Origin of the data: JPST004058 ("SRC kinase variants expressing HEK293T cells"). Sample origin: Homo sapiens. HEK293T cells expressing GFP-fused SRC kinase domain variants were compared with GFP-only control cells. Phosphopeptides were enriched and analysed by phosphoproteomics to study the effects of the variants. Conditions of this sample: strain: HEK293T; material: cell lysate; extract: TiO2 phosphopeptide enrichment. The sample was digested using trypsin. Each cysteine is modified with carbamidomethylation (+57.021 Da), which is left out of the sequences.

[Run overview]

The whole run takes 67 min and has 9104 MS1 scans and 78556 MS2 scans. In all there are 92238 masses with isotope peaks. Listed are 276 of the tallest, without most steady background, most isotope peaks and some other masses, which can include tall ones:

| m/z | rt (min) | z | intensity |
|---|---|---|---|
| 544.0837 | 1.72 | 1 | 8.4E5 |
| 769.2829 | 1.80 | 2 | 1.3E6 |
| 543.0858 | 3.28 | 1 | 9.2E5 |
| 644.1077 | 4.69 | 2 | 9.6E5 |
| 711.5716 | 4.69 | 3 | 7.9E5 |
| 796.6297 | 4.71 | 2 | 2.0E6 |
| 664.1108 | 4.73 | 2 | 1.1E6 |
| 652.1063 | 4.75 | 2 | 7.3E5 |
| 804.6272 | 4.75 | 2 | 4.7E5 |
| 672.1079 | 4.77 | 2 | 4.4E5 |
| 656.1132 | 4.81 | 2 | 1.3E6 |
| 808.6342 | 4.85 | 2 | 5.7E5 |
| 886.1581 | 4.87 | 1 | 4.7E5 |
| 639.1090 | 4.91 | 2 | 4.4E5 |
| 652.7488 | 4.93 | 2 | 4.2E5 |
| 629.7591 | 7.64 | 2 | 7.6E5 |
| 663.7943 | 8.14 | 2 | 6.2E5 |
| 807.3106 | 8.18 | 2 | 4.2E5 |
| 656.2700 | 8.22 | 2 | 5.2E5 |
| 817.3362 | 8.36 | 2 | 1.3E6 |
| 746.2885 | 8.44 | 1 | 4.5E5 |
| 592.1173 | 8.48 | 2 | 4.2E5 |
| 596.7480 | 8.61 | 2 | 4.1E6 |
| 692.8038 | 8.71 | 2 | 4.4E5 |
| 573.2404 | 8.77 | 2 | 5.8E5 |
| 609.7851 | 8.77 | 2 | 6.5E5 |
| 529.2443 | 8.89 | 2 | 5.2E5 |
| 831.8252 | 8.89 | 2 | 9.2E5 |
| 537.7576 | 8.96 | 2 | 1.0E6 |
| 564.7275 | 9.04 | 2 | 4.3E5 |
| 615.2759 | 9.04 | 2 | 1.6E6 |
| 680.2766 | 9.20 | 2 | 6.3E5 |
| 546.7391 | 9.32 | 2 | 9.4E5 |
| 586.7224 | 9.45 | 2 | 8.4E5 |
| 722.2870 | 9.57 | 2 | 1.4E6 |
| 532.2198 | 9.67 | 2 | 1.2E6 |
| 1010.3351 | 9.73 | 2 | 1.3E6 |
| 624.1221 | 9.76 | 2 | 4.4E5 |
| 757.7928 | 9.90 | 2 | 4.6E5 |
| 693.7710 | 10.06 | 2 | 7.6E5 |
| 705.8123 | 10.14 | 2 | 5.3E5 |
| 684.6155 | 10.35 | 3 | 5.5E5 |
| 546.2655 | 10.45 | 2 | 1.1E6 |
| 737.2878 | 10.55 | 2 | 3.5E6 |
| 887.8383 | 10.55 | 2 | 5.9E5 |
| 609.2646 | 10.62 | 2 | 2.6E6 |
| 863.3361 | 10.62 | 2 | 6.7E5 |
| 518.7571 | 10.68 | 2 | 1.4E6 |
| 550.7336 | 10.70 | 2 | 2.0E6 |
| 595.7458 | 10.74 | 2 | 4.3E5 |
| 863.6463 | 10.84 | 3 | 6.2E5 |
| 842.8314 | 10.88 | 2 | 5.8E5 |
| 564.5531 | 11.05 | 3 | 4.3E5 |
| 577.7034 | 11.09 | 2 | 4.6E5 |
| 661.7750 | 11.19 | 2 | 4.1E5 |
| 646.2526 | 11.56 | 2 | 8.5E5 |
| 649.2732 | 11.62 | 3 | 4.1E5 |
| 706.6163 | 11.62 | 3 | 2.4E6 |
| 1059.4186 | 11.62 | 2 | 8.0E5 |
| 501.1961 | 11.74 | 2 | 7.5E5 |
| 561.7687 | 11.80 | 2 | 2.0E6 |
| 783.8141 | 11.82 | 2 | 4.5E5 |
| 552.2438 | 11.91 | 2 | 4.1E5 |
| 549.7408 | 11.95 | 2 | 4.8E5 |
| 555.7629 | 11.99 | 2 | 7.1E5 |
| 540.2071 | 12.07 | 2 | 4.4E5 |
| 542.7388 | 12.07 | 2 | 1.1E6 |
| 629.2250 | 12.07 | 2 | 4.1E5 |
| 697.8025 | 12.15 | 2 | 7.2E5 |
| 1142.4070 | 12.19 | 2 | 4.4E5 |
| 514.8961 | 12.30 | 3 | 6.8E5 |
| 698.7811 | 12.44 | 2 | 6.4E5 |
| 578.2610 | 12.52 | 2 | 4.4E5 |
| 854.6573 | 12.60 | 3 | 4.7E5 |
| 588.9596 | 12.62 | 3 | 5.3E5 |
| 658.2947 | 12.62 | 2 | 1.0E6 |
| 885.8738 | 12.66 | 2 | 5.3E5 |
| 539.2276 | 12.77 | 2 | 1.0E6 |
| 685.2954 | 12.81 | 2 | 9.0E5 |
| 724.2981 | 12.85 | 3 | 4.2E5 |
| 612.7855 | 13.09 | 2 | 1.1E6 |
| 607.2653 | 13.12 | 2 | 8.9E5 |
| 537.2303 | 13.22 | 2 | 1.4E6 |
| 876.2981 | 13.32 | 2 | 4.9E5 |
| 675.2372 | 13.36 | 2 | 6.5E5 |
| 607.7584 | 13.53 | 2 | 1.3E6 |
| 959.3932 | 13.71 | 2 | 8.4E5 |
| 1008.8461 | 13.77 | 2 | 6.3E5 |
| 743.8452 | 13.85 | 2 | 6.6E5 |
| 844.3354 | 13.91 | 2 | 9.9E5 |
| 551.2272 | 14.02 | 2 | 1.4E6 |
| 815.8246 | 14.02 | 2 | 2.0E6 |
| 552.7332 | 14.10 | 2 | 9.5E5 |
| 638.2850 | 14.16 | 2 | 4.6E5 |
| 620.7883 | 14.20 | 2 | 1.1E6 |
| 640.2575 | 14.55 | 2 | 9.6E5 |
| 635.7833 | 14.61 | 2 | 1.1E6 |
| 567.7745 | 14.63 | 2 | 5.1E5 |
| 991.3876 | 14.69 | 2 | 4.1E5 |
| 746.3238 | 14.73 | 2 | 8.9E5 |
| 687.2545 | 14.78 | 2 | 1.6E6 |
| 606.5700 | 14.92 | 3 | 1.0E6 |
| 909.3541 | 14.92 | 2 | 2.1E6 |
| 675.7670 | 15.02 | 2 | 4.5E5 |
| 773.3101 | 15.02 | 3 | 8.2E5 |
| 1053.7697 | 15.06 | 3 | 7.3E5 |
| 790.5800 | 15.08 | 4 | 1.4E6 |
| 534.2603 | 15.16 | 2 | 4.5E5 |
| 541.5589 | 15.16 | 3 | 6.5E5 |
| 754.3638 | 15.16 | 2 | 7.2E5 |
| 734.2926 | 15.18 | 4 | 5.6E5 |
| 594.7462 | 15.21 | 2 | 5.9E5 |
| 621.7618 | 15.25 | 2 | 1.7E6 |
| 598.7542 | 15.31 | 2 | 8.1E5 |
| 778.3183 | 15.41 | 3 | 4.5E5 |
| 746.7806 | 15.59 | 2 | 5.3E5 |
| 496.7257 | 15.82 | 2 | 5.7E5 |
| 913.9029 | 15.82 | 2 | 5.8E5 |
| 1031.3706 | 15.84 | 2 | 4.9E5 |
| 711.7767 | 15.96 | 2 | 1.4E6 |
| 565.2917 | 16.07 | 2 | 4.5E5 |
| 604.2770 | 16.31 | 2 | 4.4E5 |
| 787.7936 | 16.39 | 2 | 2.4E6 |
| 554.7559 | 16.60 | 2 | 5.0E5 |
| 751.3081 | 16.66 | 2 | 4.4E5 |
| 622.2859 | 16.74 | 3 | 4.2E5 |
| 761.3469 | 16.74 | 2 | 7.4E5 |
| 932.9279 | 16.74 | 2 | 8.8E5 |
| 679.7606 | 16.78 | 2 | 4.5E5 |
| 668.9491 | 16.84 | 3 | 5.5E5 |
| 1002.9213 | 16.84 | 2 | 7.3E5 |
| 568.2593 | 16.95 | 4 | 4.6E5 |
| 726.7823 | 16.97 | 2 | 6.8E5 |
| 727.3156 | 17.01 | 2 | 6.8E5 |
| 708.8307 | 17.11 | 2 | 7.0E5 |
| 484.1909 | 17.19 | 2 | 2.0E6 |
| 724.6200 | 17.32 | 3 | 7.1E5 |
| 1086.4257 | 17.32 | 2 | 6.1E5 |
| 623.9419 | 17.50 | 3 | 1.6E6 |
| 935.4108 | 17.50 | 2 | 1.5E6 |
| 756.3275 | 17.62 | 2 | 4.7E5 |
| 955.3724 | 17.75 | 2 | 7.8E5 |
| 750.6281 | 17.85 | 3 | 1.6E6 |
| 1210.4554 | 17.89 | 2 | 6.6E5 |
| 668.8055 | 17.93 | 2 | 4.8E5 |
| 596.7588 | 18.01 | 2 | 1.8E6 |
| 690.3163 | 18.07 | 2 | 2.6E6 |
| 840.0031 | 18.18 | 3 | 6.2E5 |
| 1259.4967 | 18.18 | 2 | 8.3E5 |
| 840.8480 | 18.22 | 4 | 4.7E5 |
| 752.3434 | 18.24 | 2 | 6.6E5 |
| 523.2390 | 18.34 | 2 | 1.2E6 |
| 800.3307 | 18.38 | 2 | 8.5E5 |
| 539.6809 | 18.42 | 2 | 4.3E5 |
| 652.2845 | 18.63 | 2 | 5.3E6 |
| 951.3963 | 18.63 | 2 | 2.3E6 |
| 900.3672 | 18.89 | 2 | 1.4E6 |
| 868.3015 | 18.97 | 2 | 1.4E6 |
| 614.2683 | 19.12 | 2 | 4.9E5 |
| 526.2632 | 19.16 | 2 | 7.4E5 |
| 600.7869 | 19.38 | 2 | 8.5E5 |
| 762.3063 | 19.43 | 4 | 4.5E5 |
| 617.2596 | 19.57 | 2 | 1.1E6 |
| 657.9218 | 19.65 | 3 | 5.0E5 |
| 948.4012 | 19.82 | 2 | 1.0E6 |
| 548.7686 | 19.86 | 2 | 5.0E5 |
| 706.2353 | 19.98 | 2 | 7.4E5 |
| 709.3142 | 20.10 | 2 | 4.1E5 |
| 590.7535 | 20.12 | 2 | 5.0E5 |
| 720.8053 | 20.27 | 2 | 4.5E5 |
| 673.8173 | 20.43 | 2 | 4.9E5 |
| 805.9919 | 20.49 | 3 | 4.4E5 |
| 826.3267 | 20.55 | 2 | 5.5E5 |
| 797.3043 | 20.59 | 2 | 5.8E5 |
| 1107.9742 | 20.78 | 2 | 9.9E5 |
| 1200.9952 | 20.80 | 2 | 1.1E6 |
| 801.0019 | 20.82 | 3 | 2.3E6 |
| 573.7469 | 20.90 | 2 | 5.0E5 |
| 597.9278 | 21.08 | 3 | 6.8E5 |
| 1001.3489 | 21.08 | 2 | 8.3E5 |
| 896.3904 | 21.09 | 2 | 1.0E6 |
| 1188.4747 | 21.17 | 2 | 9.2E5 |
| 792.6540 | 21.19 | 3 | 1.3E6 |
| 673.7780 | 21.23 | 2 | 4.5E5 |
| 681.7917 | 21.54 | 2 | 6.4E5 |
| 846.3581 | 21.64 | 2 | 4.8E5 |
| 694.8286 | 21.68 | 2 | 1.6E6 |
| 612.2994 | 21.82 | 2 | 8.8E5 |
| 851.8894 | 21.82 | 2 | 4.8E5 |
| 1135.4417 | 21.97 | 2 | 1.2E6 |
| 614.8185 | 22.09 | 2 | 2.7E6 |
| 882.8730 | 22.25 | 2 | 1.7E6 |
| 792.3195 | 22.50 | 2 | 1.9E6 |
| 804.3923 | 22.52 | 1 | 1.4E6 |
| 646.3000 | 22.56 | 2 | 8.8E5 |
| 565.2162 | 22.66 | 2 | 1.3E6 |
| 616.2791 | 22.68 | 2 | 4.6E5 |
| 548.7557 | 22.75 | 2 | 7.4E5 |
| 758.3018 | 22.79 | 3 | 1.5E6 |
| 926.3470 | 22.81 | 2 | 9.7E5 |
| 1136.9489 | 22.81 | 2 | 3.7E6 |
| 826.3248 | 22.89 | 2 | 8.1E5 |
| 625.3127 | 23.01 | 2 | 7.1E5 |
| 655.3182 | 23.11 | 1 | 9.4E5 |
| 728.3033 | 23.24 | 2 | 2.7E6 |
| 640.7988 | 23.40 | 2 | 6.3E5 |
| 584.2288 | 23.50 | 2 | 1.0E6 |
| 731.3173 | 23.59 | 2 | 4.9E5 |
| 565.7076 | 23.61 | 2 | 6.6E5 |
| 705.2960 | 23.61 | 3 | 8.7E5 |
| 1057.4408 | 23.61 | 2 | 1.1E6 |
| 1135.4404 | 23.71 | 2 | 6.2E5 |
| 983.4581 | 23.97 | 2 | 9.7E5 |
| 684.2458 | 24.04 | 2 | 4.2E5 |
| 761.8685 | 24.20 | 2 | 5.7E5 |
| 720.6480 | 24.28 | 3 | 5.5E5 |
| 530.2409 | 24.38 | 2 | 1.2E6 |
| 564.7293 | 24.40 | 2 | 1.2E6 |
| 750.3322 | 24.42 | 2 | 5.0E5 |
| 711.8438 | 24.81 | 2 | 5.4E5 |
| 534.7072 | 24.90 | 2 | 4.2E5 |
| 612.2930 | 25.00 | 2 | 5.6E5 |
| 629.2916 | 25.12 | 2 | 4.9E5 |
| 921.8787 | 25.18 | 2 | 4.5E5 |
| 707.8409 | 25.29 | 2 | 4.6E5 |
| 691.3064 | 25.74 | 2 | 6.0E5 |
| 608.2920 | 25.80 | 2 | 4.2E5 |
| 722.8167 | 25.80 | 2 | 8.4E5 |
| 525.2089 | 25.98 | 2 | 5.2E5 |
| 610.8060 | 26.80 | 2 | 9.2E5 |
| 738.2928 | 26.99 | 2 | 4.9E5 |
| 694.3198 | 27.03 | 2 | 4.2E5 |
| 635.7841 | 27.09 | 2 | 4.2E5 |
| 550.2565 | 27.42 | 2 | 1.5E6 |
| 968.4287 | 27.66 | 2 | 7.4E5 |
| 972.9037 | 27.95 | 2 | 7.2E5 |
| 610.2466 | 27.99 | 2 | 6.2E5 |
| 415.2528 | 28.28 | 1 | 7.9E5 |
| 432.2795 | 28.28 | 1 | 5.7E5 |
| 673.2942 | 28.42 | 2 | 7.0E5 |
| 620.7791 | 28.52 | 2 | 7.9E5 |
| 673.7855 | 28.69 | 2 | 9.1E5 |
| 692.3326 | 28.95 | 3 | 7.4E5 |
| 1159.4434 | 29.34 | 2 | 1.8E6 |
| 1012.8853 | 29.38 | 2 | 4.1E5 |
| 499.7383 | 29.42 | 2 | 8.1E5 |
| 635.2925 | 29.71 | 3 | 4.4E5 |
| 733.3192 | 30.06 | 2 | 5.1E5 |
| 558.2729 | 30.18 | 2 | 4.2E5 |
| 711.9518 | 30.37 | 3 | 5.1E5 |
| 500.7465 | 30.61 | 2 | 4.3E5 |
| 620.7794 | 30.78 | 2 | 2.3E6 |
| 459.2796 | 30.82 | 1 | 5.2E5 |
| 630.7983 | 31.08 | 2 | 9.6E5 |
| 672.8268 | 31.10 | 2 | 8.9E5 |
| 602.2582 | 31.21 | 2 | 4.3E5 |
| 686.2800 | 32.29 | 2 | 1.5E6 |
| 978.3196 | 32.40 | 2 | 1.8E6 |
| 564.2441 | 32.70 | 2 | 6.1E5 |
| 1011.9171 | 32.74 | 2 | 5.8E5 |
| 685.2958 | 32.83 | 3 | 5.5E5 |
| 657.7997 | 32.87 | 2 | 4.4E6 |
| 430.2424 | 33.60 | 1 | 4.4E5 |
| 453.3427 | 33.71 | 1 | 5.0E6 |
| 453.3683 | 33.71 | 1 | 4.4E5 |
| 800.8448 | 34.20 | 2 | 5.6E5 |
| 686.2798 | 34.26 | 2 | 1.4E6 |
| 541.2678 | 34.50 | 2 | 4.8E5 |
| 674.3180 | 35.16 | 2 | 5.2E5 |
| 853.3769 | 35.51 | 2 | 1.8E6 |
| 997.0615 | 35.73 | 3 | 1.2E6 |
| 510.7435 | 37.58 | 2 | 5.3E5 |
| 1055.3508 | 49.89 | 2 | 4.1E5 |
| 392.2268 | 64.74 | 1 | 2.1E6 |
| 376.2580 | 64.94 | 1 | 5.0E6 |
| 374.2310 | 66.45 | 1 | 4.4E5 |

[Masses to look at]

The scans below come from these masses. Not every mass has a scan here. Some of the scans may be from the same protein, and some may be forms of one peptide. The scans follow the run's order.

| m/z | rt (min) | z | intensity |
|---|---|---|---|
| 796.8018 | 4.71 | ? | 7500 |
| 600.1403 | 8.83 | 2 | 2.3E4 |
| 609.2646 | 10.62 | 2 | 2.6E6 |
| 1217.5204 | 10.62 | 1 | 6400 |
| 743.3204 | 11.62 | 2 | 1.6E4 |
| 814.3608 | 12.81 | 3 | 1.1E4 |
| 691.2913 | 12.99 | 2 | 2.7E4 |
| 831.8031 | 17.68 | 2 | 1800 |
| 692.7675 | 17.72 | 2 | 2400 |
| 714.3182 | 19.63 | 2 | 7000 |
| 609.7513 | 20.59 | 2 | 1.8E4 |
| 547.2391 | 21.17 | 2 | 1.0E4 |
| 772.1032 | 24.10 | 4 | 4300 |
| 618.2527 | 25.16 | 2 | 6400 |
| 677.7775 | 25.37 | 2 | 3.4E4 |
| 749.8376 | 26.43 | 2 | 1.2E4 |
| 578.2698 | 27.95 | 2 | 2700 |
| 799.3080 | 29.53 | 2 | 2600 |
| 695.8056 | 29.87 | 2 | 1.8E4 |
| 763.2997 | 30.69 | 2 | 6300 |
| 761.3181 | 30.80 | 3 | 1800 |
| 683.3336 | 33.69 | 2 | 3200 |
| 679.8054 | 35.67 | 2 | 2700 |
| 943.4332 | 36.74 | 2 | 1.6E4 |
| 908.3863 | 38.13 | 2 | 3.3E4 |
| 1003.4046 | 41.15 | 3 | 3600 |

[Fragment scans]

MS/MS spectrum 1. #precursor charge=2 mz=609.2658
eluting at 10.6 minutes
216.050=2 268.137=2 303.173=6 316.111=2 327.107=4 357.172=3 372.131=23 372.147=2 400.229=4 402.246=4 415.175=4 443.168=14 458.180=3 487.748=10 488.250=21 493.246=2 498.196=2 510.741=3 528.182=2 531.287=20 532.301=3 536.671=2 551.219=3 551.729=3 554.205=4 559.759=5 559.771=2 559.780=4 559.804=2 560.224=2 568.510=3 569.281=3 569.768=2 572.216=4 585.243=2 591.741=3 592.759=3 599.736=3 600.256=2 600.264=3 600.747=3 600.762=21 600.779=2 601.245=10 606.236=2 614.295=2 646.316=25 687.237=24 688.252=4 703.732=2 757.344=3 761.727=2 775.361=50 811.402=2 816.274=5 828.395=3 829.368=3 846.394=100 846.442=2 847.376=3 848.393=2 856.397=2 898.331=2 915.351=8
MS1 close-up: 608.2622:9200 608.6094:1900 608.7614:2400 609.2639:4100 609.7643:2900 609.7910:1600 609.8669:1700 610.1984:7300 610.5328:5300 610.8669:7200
Marked peaks:
y2 +QR 303.173
y3 +V 402.246
y4 +E 531.287
y5 +D 646.316
y6 +E 775.361
y7 +A 846.394
y8^2 +K 487.748
b2 +Y(ph)K 372.131
b3 +A 443.168
b4 +E 572.216
b5 +D 687.237
b6 +E 816.274
b7 +V 915.351
b7^2 458.180
y6-18 757.344
y7-17 829.368
b4-18 554.205
b7-17 898.331
a3 415.175
parent-18^2 600.256
parent-17^2 600.747
int AED 316.111
Suggested sequence: Y(ph)KAEDEVQR
Certainty: near certain
Protein: Heat shock 70 kDa protein 1A (HSPA1A, P0DMV8) (or a close relative)

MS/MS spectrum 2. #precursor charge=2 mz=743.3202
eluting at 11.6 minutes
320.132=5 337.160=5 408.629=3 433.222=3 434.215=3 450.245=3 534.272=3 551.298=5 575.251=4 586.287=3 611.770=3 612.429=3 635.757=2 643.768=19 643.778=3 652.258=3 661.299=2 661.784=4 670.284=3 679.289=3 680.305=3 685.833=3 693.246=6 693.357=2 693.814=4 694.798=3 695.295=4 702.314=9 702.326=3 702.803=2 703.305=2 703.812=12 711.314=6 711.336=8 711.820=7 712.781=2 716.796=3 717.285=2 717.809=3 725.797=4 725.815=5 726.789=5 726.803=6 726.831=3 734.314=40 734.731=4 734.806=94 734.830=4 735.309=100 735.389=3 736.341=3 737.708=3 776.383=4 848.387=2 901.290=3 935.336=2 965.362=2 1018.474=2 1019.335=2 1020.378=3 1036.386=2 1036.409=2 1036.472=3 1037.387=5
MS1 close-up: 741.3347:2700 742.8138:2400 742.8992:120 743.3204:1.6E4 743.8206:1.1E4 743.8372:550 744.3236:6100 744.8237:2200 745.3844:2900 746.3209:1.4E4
Marked peaks:
y4 693.246
y6 +NQ 935.336
y7 +T 1036.386
y8^2 +L 575.251
y9^2 +H 643.768
y10^2 +A 679.289
b3 +QAH 337.160
b4 +L 450.245
b5 +T 551.298
b8 +NQY(ph) 1036.409
y9-64^2 611.770
y10-18^2 670.284
b3-17 320.132
b4-17 433.222
b5-17 534.272
b7-17 776.383
parent-64^2 711.314
parent-18^2 734.314
parent-17^2 734.806
parent-64^2+i 711.820
parent-17^2+i 735.309
Suggested sequence: QAHLTNQY(ph)M(ox)QR
Certainty: near certain
Protein: Polyadenylate-binding protein 1 (PABPC1, P11940)

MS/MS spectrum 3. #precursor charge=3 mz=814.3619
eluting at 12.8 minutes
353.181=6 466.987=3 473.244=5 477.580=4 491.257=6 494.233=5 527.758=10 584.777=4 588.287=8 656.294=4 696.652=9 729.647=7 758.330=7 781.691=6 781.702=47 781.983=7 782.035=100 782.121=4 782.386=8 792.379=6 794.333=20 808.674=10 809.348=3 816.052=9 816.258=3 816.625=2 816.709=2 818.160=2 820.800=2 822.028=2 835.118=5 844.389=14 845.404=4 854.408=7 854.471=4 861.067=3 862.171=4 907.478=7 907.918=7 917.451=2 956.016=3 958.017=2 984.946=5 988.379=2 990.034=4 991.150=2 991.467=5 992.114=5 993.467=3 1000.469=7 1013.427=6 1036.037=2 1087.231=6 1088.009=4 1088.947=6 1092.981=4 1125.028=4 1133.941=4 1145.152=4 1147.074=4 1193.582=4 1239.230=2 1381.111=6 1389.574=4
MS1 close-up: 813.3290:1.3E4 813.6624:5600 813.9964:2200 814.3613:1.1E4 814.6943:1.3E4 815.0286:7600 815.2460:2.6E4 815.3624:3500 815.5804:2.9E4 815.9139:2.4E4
Marked peaks:
y5 491.257
y8 +PEH 854.408
y11^2 +DAQ 584.777
y15^2 844.389
y19^2 1013.427
b6 473.244
b11 988.379
b16^2 794.333
b9-98 656.294
b13-98^2 588.287
parent-98^3 781.702
parent-17^3 808.674
parent-98^3+i 782.035
Suggested sequence: GLSSAGGGS(ph)PHREDAQPEHSASAR
Certainty: likely
Not ruled out: GLSS(ph)AGGGSPHREDAQPEHSASAR (long shot)
Too few site-determining ions to place the modification firmly.
Protein: Transcription factor IIIB 90 kDa subunit (BRF1, Q92994)

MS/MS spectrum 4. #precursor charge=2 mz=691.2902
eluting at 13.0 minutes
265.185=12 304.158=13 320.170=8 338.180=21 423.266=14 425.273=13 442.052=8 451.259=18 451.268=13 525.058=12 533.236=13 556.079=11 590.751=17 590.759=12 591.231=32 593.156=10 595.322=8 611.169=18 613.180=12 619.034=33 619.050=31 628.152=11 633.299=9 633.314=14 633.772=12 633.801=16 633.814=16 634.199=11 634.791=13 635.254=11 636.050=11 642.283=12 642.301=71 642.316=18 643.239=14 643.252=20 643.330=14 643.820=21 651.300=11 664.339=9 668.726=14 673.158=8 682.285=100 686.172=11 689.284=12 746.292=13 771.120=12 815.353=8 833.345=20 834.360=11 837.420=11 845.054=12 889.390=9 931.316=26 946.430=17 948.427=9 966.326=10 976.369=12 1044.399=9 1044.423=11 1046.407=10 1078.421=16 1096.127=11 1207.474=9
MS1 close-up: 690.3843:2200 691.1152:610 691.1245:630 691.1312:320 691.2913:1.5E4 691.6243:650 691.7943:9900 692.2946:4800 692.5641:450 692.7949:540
Marked peaks:
y2 +ER 304.158
y9 931.316
y10 +L 1044.399
y11^2 +H 591.231
b3 +ISH 338.180
b4 +L 451.268
b6 +SG 595.322
b11 1078.421
b12 +E 1207.474
y7-98 689.284
y8-98 746.292
y9-98 833.345
y10-98 946.430
b3-18 320.170
b7-98 664.339
parent-98^2 642.301
parent-18^2 682.285
Suggested sequence: ISHLSGS(ph)GSGDER
Certainty: likely
Not ruled out: ISHLSGSGS(ph)GDER (long shot)
Too few site-determining ions to place the modification firmly.
Protein: RNA-binding protein 15 (RBM15, Q96T37)

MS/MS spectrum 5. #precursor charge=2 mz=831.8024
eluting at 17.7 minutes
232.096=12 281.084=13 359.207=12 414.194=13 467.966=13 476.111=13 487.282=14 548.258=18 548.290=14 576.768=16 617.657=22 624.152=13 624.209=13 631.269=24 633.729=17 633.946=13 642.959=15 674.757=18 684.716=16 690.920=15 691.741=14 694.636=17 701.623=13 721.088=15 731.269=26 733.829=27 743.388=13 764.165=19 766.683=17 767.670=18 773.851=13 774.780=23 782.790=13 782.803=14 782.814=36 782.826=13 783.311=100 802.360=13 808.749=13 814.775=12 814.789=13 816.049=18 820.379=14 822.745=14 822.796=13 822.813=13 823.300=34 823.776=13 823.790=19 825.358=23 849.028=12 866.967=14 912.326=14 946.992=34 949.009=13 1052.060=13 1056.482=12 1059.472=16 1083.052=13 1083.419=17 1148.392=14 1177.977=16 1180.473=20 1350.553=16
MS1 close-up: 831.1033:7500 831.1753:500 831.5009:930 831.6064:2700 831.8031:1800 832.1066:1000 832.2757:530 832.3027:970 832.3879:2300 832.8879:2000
Marked peaks:
y4 548.258
y9 1083.419
y10 +P 1180.473
y12^2 +NS(ph) 731.269
y13^2 +S 774.780
y7-17 802.360
b11-98 1148.392
parent-98^2 782.814
parent-18^2 822.796
parent-17^2 823.300
Suggested sequence: NSNS(ph)PPS(ph)PSSMNQR
Certainty: long shot
Not ruled out: NSNS(ph)PPSPSS(ph)MNQR (long shot); NSNS(ph)PPSPS(ph)SMNQR (long shot)
Too few site-determining ions to place the modification firmly.
Protein: Interferon regulatory factor 2-binding protein 2 (IRF2BP2, Q7Z5L9), if the peptide is right

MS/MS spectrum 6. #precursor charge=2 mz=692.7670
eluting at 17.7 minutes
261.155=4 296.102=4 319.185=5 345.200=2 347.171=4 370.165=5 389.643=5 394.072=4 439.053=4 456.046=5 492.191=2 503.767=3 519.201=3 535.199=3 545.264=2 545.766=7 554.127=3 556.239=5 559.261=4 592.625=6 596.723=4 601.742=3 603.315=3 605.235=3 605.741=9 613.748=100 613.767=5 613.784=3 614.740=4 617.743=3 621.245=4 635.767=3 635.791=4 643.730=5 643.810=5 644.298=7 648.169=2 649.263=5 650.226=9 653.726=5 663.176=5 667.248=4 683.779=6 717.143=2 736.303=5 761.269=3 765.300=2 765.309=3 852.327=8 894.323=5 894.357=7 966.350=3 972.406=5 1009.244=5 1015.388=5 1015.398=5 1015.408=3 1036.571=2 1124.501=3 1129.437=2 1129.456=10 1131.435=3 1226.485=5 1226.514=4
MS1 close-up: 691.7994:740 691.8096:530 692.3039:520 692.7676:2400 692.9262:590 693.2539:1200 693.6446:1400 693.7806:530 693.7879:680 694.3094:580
Marked peaks:
b4 492.191
b5 +E 621.245
Suggested sequence: CAM(ox)LEY(ph)TTGSR
Certainty: long shot
Not ruled out: CAM(ox)LEYTTGS(ph)R (long shot); CAM(ox)LEYT(ph)TGSR (long shot); CAM(ox)LEYTT(ph)GSR (long shot)
Too few site-determining ions to place the modification firmly.
Protein: General transcription factor 3C polypeptide 1 (GTF3C1, Q12789), if the peptide is right

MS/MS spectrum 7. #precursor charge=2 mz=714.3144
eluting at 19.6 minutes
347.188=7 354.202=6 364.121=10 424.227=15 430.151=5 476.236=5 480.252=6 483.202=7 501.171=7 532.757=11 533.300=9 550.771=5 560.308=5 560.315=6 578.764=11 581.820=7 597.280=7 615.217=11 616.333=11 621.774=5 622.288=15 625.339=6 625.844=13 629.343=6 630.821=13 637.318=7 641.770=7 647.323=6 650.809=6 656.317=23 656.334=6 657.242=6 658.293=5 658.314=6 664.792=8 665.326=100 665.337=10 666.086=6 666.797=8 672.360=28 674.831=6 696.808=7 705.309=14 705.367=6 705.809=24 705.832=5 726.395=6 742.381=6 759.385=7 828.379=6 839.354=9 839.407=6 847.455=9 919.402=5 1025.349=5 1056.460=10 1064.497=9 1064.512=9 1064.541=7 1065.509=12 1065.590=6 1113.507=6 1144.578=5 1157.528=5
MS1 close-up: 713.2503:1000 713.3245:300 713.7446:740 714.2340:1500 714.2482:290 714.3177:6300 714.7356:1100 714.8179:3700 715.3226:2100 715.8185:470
Marked peaks:
y3 +EAK 347.188
y4 +E 476.236
y6 +PV 672.360
y7 +S(ph) 839.354
y9 +PK 1064.497
y9^2 532.757
y11^2 +PV 630.821
b3 +S(ph)PV 364.121
y10-98 1065.590
y10-98^2 533.300
y11-98^2 581.820
b6-98 658.293
parent-98^2 665.326
parent-18^2 705.309
parent-17^2 705.809
Suggested sequence: S(ph)PVPKS(ph)PVEEAK
Certainty: near certain
Protein: Neurofilament medium polypeptide (NEFM, P07197)

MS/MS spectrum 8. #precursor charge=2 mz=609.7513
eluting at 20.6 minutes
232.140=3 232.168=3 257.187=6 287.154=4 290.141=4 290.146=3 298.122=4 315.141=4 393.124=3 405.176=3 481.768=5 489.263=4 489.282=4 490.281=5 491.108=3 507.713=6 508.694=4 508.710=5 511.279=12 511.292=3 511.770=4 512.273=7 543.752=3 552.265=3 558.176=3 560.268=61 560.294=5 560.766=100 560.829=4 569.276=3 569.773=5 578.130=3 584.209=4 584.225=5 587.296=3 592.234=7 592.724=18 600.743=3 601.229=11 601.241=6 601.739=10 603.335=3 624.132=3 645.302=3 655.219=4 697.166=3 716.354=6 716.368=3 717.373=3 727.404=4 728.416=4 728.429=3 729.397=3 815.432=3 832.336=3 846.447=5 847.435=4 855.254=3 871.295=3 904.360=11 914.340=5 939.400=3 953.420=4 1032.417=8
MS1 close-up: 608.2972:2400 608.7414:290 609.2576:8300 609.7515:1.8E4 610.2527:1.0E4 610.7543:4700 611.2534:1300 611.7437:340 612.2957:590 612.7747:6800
Marked peaks:
y2 +GR 232.140
y5 +SAV 489.282
y8 +Y(ph)GD 904.360
y9 +Q 1032.417
b2 +WQ 315.141
b3 +Y(ph) 558.176
y9-18^2 507.713
b2-17 298.122
a2 287.154
parent-98^2 560.766
parent-18^2 600.743
parent-17^2 601.241
Suggested sequence: WQY(ph)GDSAVGR
Certainty: near certain
Protein: E3 ubiquitin-protein ligase XIAP (XIAP, P98170)

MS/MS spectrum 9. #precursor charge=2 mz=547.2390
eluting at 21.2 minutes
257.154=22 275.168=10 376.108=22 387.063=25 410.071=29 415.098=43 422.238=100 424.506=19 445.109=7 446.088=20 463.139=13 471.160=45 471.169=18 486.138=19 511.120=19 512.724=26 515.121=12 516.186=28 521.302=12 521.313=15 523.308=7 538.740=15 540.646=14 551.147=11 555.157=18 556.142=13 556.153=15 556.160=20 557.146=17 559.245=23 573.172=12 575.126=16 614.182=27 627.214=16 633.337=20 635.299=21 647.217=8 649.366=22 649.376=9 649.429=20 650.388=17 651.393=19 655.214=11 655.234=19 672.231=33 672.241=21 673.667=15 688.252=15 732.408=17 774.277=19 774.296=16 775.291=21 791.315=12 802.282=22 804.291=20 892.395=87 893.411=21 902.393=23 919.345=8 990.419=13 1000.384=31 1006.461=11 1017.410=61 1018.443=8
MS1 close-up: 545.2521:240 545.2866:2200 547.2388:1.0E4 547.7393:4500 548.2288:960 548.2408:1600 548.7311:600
Marked peaks:
y2 +QK 275.168
y3 +F 422.238
y4 +V 521.313
y5 +Q 649.366
y6 +Y(ph) 892.395
b3 +SNY(ph) 445.109
b4 +Q 573.172
b5 +V 672.241
b4-18 555.157
b4-17 556.142
b5-17 655.214
b6-17 802.282
int Y(ph)QV 471.160
int NY(ph)Q 486.138
Suggested sequence: SNY(ph)QVFQK
Certainty: near certain
Protein: Mediator of RNA polymerase II transcription subunit 27 (MED27, Q6P2C8)

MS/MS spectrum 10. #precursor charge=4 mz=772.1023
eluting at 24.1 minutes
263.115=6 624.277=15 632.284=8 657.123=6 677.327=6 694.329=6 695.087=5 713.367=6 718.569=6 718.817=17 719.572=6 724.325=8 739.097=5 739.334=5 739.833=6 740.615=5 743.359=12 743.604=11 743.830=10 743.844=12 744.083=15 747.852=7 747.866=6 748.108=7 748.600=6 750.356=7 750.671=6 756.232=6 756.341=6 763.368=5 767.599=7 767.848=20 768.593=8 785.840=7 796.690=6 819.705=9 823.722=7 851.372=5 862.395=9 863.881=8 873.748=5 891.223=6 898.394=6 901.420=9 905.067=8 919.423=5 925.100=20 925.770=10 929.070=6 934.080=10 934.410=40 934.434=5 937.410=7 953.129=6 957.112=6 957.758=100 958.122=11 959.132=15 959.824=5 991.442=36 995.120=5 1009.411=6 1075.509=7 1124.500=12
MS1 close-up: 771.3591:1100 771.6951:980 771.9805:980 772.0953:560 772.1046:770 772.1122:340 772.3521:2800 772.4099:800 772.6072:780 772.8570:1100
Marked peaks:
y19^2 1124.500
y23^3 905.067
y24^3 +S 934.080
y25^3 +A 957.758
y25^4 718.569
y26^3 +T 991.442
y26^4 743.830
parent-18^4 767.599
parent-17^4 767.848
y25^4+i 718.817
y26^4+i 744.083
Suggested sequence: LTASEQAHPQEPAESAHEPRLSAEY(ph)EK
Certainty: toss-up
Not ruled out: LTASEQAHPQEPAESAHEPRLS(ph)AEYEK (long shot); LTASEQAHPQEPAES(ph)AHEPRLSAEYEK (long shot)
Too few site-determining ions to place the modification firmly.
Protein: A-kinase anchor protein 12 (AKAP12, Q02952), if the peptide is right

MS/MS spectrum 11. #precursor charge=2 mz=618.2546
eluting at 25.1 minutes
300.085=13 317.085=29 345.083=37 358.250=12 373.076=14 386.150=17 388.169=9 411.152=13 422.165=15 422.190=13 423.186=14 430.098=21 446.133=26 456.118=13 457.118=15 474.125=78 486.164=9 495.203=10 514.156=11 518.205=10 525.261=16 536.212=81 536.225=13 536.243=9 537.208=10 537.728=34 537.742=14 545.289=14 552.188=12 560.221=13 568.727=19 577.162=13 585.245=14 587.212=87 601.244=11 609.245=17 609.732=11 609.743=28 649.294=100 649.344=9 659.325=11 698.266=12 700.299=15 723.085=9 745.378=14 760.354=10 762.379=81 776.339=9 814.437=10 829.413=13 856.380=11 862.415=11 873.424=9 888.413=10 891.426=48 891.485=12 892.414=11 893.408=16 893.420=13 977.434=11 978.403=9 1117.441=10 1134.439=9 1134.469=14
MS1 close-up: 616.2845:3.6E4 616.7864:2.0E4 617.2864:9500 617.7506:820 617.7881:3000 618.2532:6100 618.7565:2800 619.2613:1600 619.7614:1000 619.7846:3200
Marked peaks:
y3 +CDK 422.165
y4 +N 536.212
y5 +L 649.294
y6 +L 762.379
y7 +E 891.426
y8 +Y(ph) 1134.439
b2 +TY(ph) 345.083
b3 +E 474.125
b4 +L 587.212
b5 +L 700.299
y4-18 518.205
y7-18 873.424
y8-17 1117.441
b3-18 456.118
a2 317.085
a3 446.133
parent-18^2 609.245
parent-17^2 609.743
int Y(ph)E 373.076
int Y(ph)EL 486.164
Suggested sequence: TY(ph)ELLNCDK
Certainty: near certain
Protein: Ribosomal RNA small subunit methyltransferase NEP1 (EMG1, Q92979)

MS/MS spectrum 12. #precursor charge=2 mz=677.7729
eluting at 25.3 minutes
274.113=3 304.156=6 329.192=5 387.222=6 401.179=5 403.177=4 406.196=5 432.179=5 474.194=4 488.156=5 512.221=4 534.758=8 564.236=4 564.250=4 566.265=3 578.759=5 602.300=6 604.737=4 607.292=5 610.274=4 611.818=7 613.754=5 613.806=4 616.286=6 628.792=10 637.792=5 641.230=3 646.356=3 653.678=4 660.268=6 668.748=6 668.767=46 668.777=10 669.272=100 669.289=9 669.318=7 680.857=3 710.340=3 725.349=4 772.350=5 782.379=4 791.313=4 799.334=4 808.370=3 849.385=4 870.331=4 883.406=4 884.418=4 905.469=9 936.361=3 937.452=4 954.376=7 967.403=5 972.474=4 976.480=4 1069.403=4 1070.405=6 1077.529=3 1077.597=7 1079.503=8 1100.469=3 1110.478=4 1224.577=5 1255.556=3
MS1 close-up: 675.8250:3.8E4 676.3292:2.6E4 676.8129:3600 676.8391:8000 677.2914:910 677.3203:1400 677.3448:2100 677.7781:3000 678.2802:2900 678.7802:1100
Marked peaks:
y2 +ER 304.156
y5 +PFY(ph) 791.313
y6 +Y 954.376
y7 +D 1069.403
b3 +ERD 401.179
b4 +Y 564.236
b6 +PF 808.370
y6-18 936.361
y8-17^2 604.737
b4-17^2 274.113
parent-98^2 628.792
parent-18^2 668.767
parent-17^2 669.272
int PFY(ph) 488.156
Suggested sequence: ERDYPFY(ph)ER
Certainty: very likely
Protein: RNA-binding protein 15 (RBM15, Q96T37)

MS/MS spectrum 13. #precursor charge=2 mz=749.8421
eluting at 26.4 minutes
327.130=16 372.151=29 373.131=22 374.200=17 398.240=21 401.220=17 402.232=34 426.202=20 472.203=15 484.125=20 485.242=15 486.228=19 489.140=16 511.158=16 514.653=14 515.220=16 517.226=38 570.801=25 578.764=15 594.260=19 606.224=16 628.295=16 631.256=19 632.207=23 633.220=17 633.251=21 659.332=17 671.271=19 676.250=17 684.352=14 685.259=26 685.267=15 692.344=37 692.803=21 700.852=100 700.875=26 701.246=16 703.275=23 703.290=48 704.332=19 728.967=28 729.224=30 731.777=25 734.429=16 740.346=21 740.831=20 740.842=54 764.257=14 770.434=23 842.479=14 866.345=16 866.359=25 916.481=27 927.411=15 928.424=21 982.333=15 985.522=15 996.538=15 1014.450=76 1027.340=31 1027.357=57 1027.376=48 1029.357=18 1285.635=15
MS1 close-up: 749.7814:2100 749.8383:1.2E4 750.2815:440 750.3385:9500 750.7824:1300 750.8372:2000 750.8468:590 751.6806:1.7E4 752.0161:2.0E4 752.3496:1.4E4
Marked peaks:
y8 927.411
y9 +S 1014.450
y11^2 +QI 628.295
b3 +QDQ 372.151
b4 +I 485.242
y6-98 659.332
y9-98 916.481
parent-98^2 700.852
parent-18^2 740.842
Suggested sequence: QDQISGLS(ph)QSEVK
Certainty: toss-up
Not ruled out: QDQISGLSQS(ph)EVK (long shot)
Too few site-determining ions to place the modification firmly.
Protein: Protein SCAF11 (SCAF11, Q99590)

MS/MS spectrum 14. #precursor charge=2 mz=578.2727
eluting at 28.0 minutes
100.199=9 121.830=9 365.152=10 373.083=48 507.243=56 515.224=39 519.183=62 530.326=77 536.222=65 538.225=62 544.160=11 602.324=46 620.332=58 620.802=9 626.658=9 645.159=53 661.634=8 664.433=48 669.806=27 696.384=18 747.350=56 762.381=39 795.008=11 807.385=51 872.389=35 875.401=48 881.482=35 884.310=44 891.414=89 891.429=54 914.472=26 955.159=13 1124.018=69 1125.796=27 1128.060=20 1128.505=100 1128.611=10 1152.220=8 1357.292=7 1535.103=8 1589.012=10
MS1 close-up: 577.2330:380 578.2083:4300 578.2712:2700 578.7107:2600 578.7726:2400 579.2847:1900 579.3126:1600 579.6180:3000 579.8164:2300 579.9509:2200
Compared with scan 11, this peptide measures about 79.96 Da lighter. Recurring here: that scan's y4, y6 and y7. Shifted by that mass: that scan's b4 to 507.243, b5 to 620.332.
Marked peaks:
y4 536.222
y6 +LL 762.381
y7 +E 891.429
b4 507.243
b5 +L 620.332
y4-17 519.183
b5-18 602.324
Suggested sequence: TYELLNCDK
Certainty: near certain
Protein: Ribosomal RNA small subunit methyltransferase NEP1 (EMG1, Q92979)

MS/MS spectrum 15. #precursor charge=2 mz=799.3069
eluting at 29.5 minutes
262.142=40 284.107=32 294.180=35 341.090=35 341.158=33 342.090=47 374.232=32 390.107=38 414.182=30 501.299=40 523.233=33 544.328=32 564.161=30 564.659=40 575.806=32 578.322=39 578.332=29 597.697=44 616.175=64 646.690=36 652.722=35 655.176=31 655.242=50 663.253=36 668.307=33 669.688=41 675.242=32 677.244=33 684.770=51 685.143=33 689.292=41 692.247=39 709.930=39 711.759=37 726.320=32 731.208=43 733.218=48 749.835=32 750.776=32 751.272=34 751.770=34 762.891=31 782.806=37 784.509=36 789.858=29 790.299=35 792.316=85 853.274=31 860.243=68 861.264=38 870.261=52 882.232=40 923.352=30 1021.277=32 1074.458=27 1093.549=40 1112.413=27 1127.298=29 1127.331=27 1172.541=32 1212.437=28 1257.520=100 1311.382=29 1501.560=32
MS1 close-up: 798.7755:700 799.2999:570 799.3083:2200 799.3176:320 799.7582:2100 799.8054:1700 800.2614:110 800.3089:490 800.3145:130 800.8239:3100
Marked peaks:
y2 +FK 294.180
y5 +GNI 578.332
y10 1257.520
y11^2 +Y(ph) 750.776
b2 +PY(ph) 341.090
b5 +TCE 731.208
b6 +E 860.243
parent-18^2 790.299
y11^2+i 751.272
y11^2+2i 751.770
Suggested sequence: PY(ph)TCEECGNIFK
Certainty: near certain
Protein: Zinc finger protein 195 (ZNF195, O14628)

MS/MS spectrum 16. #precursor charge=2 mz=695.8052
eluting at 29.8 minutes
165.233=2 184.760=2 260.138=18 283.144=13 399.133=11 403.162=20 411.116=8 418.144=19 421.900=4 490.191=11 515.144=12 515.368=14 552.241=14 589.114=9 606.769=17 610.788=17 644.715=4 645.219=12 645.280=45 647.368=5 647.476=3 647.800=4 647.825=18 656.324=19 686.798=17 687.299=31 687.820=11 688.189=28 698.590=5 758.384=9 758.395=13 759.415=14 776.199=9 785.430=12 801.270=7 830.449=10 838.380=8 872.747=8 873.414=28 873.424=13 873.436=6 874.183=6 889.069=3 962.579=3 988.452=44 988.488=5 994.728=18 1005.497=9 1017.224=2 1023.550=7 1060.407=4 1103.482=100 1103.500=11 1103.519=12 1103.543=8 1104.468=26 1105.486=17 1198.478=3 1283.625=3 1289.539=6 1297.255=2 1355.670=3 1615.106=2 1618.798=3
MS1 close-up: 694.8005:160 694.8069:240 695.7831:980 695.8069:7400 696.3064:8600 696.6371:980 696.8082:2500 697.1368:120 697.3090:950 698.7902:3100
Marked peaks:
y4 515.368
y5 +Y(ph) 758.395
y6 +D 873.424
y7 +D 988.452
y8 +D 1103.482
y8^2 552.241
y9 +W 1289.539
y9^2 645.280
b3 +TWD 403.162
b9-18 1198.478
a2 260.138
parent-18^2 686.798
parent-17^2 687.299
Suggested sequence: TWDDDY(ph)VLKR
Certainty: near certain
Protein: E3 ubiquitin-protein ligase HECTD1 (HECTD1, Q9ULT8)

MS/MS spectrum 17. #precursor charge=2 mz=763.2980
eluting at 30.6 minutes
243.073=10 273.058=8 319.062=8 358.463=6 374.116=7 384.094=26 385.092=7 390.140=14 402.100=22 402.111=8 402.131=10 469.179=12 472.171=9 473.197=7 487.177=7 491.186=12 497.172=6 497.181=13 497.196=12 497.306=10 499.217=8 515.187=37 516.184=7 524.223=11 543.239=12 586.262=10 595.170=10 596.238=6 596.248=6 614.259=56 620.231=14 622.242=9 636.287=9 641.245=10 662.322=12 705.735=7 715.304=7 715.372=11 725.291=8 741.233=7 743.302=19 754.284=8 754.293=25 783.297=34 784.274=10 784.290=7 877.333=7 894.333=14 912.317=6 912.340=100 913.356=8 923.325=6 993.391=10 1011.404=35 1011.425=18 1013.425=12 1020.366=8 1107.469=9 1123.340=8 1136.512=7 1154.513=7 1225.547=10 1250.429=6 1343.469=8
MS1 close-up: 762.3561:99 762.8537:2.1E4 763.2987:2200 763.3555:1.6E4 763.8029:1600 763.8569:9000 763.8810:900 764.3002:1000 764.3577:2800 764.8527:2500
Marked peaks:
y2 +Y(ph)K 390.140
y3 +T 491.186
y4 +E 620.231
y5 +Y 783.297
y6 +E 912.340
y7 +V 1011.404
y9 +TL 1225.547
b3 +GY(ph)T 402.111
b4 +L 515.187
b5 +V 614.259
b6 +E 743.302
y6-18 894.333
y7-18 993.391
y7-18^2 497.196
y8-17 1107.469
b3-18 384.094
b4-18 497.181
b5-18 596.248
b6-18 725.291
a3 374.116
a5 586.262
a6 715.304
parent-18^2 754.293
Suggested sequence: GY(ph)TLVEYETY(ph)K
Certainty: very likely
Protein: RNA-binding protein 8A (RBM8A, Q9Y5S9)

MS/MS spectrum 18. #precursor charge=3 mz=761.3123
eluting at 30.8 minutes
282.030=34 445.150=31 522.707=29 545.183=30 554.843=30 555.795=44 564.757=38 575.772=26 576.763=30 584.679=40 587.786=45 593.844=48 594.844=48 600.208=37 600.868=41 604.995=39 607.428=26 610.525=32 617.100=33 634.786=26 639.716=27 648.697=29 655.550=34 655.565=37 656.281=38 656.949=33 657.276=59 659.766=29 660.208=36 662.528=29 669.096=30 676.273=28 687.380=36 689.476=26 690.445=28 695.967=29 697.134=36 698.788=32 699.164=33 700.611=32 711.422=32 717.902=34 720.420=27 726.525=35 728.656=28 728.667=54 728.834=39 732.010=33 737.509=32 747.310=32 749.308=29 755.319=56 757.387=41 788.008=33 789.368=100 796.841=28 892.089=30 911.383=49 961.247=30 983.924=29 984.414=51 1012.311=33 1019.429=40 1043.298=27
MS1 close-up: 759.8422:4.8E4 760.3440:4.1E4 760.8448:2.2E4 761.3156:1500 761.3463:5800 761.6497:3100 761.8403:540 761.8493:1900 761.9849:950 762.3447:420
Marked peaks:
y7 757.387
y11^2 587.786
y16^2 983.924
y16^3 656.281
y17^2 +A 1019.429
parent-98^3 728.656
parent-18^3 755.319
Suggested sequence: EDAFY(ph)SWESSKDPAEQQGK
Certainty: toss-up
Protein: Eukaryotic translation initiation factor 4 gamma 1 (EIF4G1, Q04637), if the peptide is right

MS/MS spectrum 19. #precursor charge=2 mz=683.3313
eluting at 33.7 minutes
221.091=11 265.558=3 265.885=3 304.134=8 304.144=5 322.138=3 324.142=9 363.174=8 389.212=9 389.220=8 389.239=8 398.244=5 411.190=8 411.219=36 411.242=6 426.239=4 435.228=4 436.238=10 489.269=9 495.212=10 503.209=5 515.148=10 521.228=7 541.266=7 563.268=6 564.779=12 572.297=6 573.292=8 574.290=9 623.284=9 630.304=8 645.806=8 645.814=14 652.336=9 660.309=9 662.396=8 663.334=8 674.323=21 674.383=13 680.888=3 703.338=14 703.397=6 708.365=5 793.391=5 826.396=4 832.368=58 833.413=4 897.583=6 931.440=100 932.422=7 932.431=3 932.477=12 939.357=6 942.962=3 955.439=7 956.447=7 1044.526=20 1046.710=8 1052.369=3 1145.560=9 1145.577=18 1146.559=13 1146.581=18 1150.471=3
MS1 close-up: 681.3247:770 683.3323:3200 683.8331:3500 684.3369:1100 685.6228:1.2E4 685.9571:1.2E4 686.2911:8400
Marked peaks:
y3 +TYK 411.219
y5 +YE 703.338
y6 +E 832.368
y7 +V 931.440
y8 +L 1044.526
y9 +T 1145.577
y9^2 573.292
b2 +GY 221.091
b3 +T 322.138
b4 +L 435.228
b6 +VE 663.334
b7 +Y 826.396
b8 +E 955.439
y9-17^2 564.779
y10-18^2 645.814
b3-18 304.134
parent-18^2 674.323
b8+i 956.447
y9+i 1146.581
Suggested sequence: GYTLVEYETYK
Certainty: near certain
Protein: RNA-binding protein 8A (RBM8A, Q9Y5S9)

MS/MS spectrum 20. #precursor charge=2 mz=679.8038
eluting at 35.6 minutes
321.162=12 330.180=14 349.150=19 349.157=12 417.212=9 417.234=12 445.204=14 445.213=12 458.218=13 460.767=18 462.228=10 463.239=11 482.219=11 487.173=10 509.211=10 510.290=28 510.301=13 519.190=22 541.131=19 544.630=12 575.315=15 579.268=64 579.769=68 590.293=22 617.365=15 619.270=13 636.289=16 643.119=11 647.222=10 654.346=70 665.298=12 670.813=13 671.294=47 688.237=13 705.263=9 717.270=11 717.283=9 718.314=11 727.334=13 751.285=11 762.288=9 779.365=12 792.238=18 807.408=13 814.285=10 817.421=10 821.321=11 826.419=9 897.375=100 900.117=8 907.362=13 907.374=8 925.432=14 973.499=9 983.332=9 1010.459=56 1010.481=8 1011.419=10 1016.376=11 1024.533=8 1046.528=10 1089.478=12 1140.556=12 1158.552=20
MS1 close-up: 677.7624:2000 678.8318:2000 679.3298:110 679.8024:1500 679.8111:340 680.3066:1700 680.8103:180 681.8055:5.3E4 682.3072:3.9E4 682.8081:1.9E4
Marked peaks:
y4 510.290
y6 +GS 654.346
y7 +Y(ph) 897.375
y8 +I 1010.459
y9^2 +F 579.268
y10^2 +N 636.289
b3 +SNF 349.150
b4 +I 462.228
b5 +Y(ph) 705.263
b6 +G 762.288
b4-17 445.204
b5-17 688.237
parent-17^2 671.294
y9^2+i 579.769
Suggested sequence: SNFIY(ph)GSYLSK
Certainty: near certain
Protein: N-acetyltransferase ESCO1 (ESCO1, Q5FWF5)

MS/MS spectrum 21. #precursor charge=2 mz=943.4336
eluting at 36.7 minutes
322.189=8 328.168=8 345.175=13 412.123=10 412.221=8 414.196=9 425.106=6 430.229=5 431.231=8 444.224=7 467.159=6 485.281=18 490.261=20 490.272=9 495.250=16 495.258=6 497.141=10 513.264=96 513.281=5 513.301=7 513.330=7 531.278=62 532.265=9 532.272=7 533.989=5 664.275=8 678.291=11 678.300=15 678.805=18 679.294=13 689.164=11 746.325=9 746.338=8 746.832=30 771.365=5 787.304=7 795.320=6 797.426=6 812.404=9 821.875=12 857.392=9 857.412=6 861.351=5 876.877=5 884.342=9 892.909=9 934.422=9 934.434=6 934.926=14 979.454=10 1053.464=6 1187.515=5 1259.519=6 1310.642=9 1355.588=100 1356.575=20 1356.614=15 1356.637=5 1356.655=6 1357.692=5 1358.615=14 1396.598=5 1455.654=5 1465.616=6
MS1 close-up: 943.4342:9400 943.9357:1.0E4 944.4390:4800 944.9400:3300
Marked peaks:
y4 490.261
y9 1187.515
y11 +PA 1355.588
y11^2 678.300
y14^2 +TSV 821.875
y15^2 +A 857.392
y16^2 +A 892.909
b4 345.175
b6 +SV 531.278
b13 1396.598
y7-18 797.426
b5-18 414.196
b6-18 513.264
b14-18 1465.616
parent-18^2 934.422
parent-17^2 934.926
y11^2+i 678.805
Suggested sequence: TAATSVPAY(ph)EPLDSLDR
Certainty: very likely
Protein: RNA-binding protein 15 (RBM15, Q96T37)

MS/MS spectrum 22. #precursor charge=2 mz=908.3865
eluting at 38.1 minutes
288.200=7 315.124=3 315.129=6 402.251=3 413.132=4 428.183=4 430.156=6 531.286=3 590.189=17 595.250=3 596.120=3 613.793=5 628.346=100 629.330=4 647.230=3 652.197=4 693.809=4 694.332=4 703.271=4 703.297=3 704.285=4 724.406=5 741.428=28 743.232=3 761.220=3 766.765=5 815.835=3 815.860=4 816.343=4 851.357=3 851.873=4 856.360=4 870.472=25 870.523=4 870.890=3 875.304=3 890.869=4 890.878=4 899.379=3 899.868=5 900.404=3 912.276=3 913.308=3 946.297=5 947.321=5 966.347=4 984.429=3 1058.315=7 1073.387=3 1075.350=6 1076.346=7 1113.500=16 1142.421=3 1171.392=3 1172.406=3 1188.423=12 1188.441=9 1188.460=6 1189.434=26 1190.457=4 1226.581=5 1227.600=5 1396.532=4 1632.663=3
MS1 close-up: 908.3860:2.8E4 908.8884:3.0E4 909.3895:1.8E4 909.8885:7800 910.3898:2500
Marked peaks:
y2 +IR 288.200
y3 +N 402.251
y4 +E 531.286
y5 +P 628.346
y6 +L 741.428
y7 +E 870.472
y8 +Y(ph) 1113.500
y9 +L 1226.581
y9^2 613.793
y10^2 +C 693.809
y12^2 +ED 815.835
y13^2 +A 851.357
b3 +NAE 315.129
b4 +D 430.156
b5 +C 590.189
b6 +L 703.271
b7 +Y(ph) 946.297
b8 +E 1075.350
b9 +L 1188.423
y6-17 724.406
b4-17 413.132
b8-17 1058.315
b9-17 1171.392
b11-18 1396.532
parent-18^2 899.379
parent-17^2 899.868
y12^2+i 816.343
b8+i 1076.346
Suggested sequence: NAEDCLY(ph)ELPENIR
Certainty: near certain
Protein: Splicing factor C9orf78 (C9orf78, Q9NZ63)

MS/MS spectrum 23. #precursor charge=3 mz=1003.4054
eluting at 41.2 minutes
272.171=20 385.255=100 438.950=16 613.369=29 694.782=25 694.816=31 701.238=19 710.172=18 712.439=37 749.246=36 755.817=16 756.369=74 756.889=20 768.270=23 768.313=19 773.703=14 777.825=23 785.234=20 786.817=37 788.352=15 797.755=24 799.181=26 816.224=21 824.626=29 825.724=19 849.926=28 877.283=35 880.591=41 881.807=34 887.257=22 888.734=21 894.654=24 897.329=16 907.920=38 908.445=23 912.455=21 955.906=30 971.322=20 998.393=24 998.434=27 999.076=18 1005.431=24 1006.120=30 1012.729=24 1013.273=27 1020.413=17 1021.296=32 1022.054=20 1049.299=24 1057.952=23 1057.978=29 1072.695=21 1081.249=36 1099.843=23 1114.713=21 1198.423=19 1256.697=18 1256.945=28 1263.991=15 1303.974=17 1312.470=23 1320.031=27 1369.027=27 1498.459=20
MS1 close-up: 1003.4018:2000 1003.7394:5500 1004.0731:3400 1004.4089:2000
Marked peaks:
y2 +PR 272.171
y3 +L 385.255
y5 +DL 613.369
y6 +V 712.439
y14^2 756.369
b14^2 749.246
b15^2 +P 797.755
b23^2 1198.423
b25^2 +DL 1312.470
b26^2 +L 1369.027
y18-17^2 955.906
b8-18 877.283
b25-17^2 1303.974
b26-98^2 1320.031
Suggested sequence: HS(ph)TSGTDEGEDGDEPDDGSNDVVDLLPR
Certainty: long shot
Not ruled out: HSTS(ph)GTDEGEDGDEPDDGSNDVVDLLPR (long shot); HSTSGT(ph)DEGEDGDEPDDGSNDVVDLLPR (long shot); HST(ph)SGTDEGEDGDEPDDGSNDVVDLLPR (long shot)
Too few site-determining ions to place the modification firmly.
Protein: Cytoskeleton-associated protein 5 (CKAP5, Q14008), if the peptide is right

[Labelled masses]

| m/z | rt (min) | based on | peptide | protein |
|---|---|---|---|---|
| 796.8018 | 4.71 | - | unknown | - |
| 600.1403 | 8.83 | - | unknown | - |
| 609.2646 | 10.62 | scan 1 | Y(ph)KAEDEVQR | HSPA1A (or a close relative) |
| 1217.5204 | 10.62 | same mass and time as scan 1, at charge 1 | Y(ph)KAEDEVQR | HSPA1A (or a close relative) |
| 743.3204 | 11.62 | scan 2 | QAHLTNQY(ph)M(ox)QR | PABPC1 |
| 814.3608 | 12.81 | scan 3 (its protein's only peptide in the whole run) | GLSSAGGGS(ph)PHREDAQPEHSASAR (site uncertain) | BRF1 (rests on one peptide) |
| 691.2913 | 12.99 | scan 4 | ISHLSGS(ph)GSGDER (site uncertain) | RBM15 |
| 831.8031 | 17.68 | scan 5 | NSNS(ph)PPS(ph)PSSMNQR (only a guess) | IRF2BP2, if the peptide is right |
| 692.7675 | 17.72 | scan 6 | CAM(ox)LEY(ph)TTGSR (only a guess) | GTF3C1, if the peptide is right |
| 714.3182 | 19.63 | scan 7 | S(ph)PVPKS(ph)PVEEAK | NEFM |
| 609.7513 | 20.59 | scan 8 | WQY(ph)GDSAVGR | XIAP |
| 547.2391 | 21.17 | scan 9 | SNY(ph)QVFQK | MED27 |
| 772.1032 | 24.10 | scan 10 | LTASEQAHPQEPAESAHEPRLSAEY(ph)EK (only a guess) | AKAP12, if the peptide is right |
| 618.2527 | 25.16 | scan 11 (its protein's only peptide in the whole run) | TY(ph)ELLNCDK | EMG1 (rests on one peptide) |
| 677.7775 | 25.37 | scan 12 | ERDYPFY(ph)ER | RBM15 |
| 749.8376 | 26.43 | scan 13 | QDQISGLS(ph)QSEVK (site uncertain) | SCAF11 |
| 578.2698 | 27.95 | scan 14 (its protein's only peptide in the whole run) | TYELLNCDK | EMG1 (rests on one peptide) |
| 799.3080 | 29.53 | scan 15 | PY(ph)TCEECGNIFK | ZNF195 |
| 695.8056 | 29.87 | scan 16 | TWDDDY(ph)VLKR | HECTD1 |
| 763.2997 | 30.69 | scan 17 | GY(ph)TLVEYETY(ph)K | RBM8A |
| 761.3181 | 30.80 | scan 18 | EDAFY(ph)SWESSKDPAEQQGK (uncertain) | EIF4G1, if the peptide is right |
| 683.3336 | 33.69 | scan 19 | GYTLVEYETYK | RBM8A |
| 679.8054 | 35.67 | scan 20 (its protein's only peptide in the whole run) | SNFIY(ph)GSYLSK | ESCO1 (rests on one peptide) |
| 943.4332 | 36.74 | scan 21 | TAATSVPAY(ph)EPLDSLDR | RBM15 |
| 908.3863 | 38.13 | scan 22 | NAEDCLY(ph)ELPENIR | C9orf78 |
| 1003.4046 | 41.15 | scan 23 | HS(ph)TSGTDEGEDGDEPDDGSNDVVDLLPR (only a guess) | CKAP5, if the peptide is right |

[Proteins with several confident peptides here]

- Scans 4, 12 and 21: 3 peptides of RNA-binding protein 15 (RBM15, Q96T37). These scans cover residues 204-216, 330-338 and 600-616 of its 977 residues.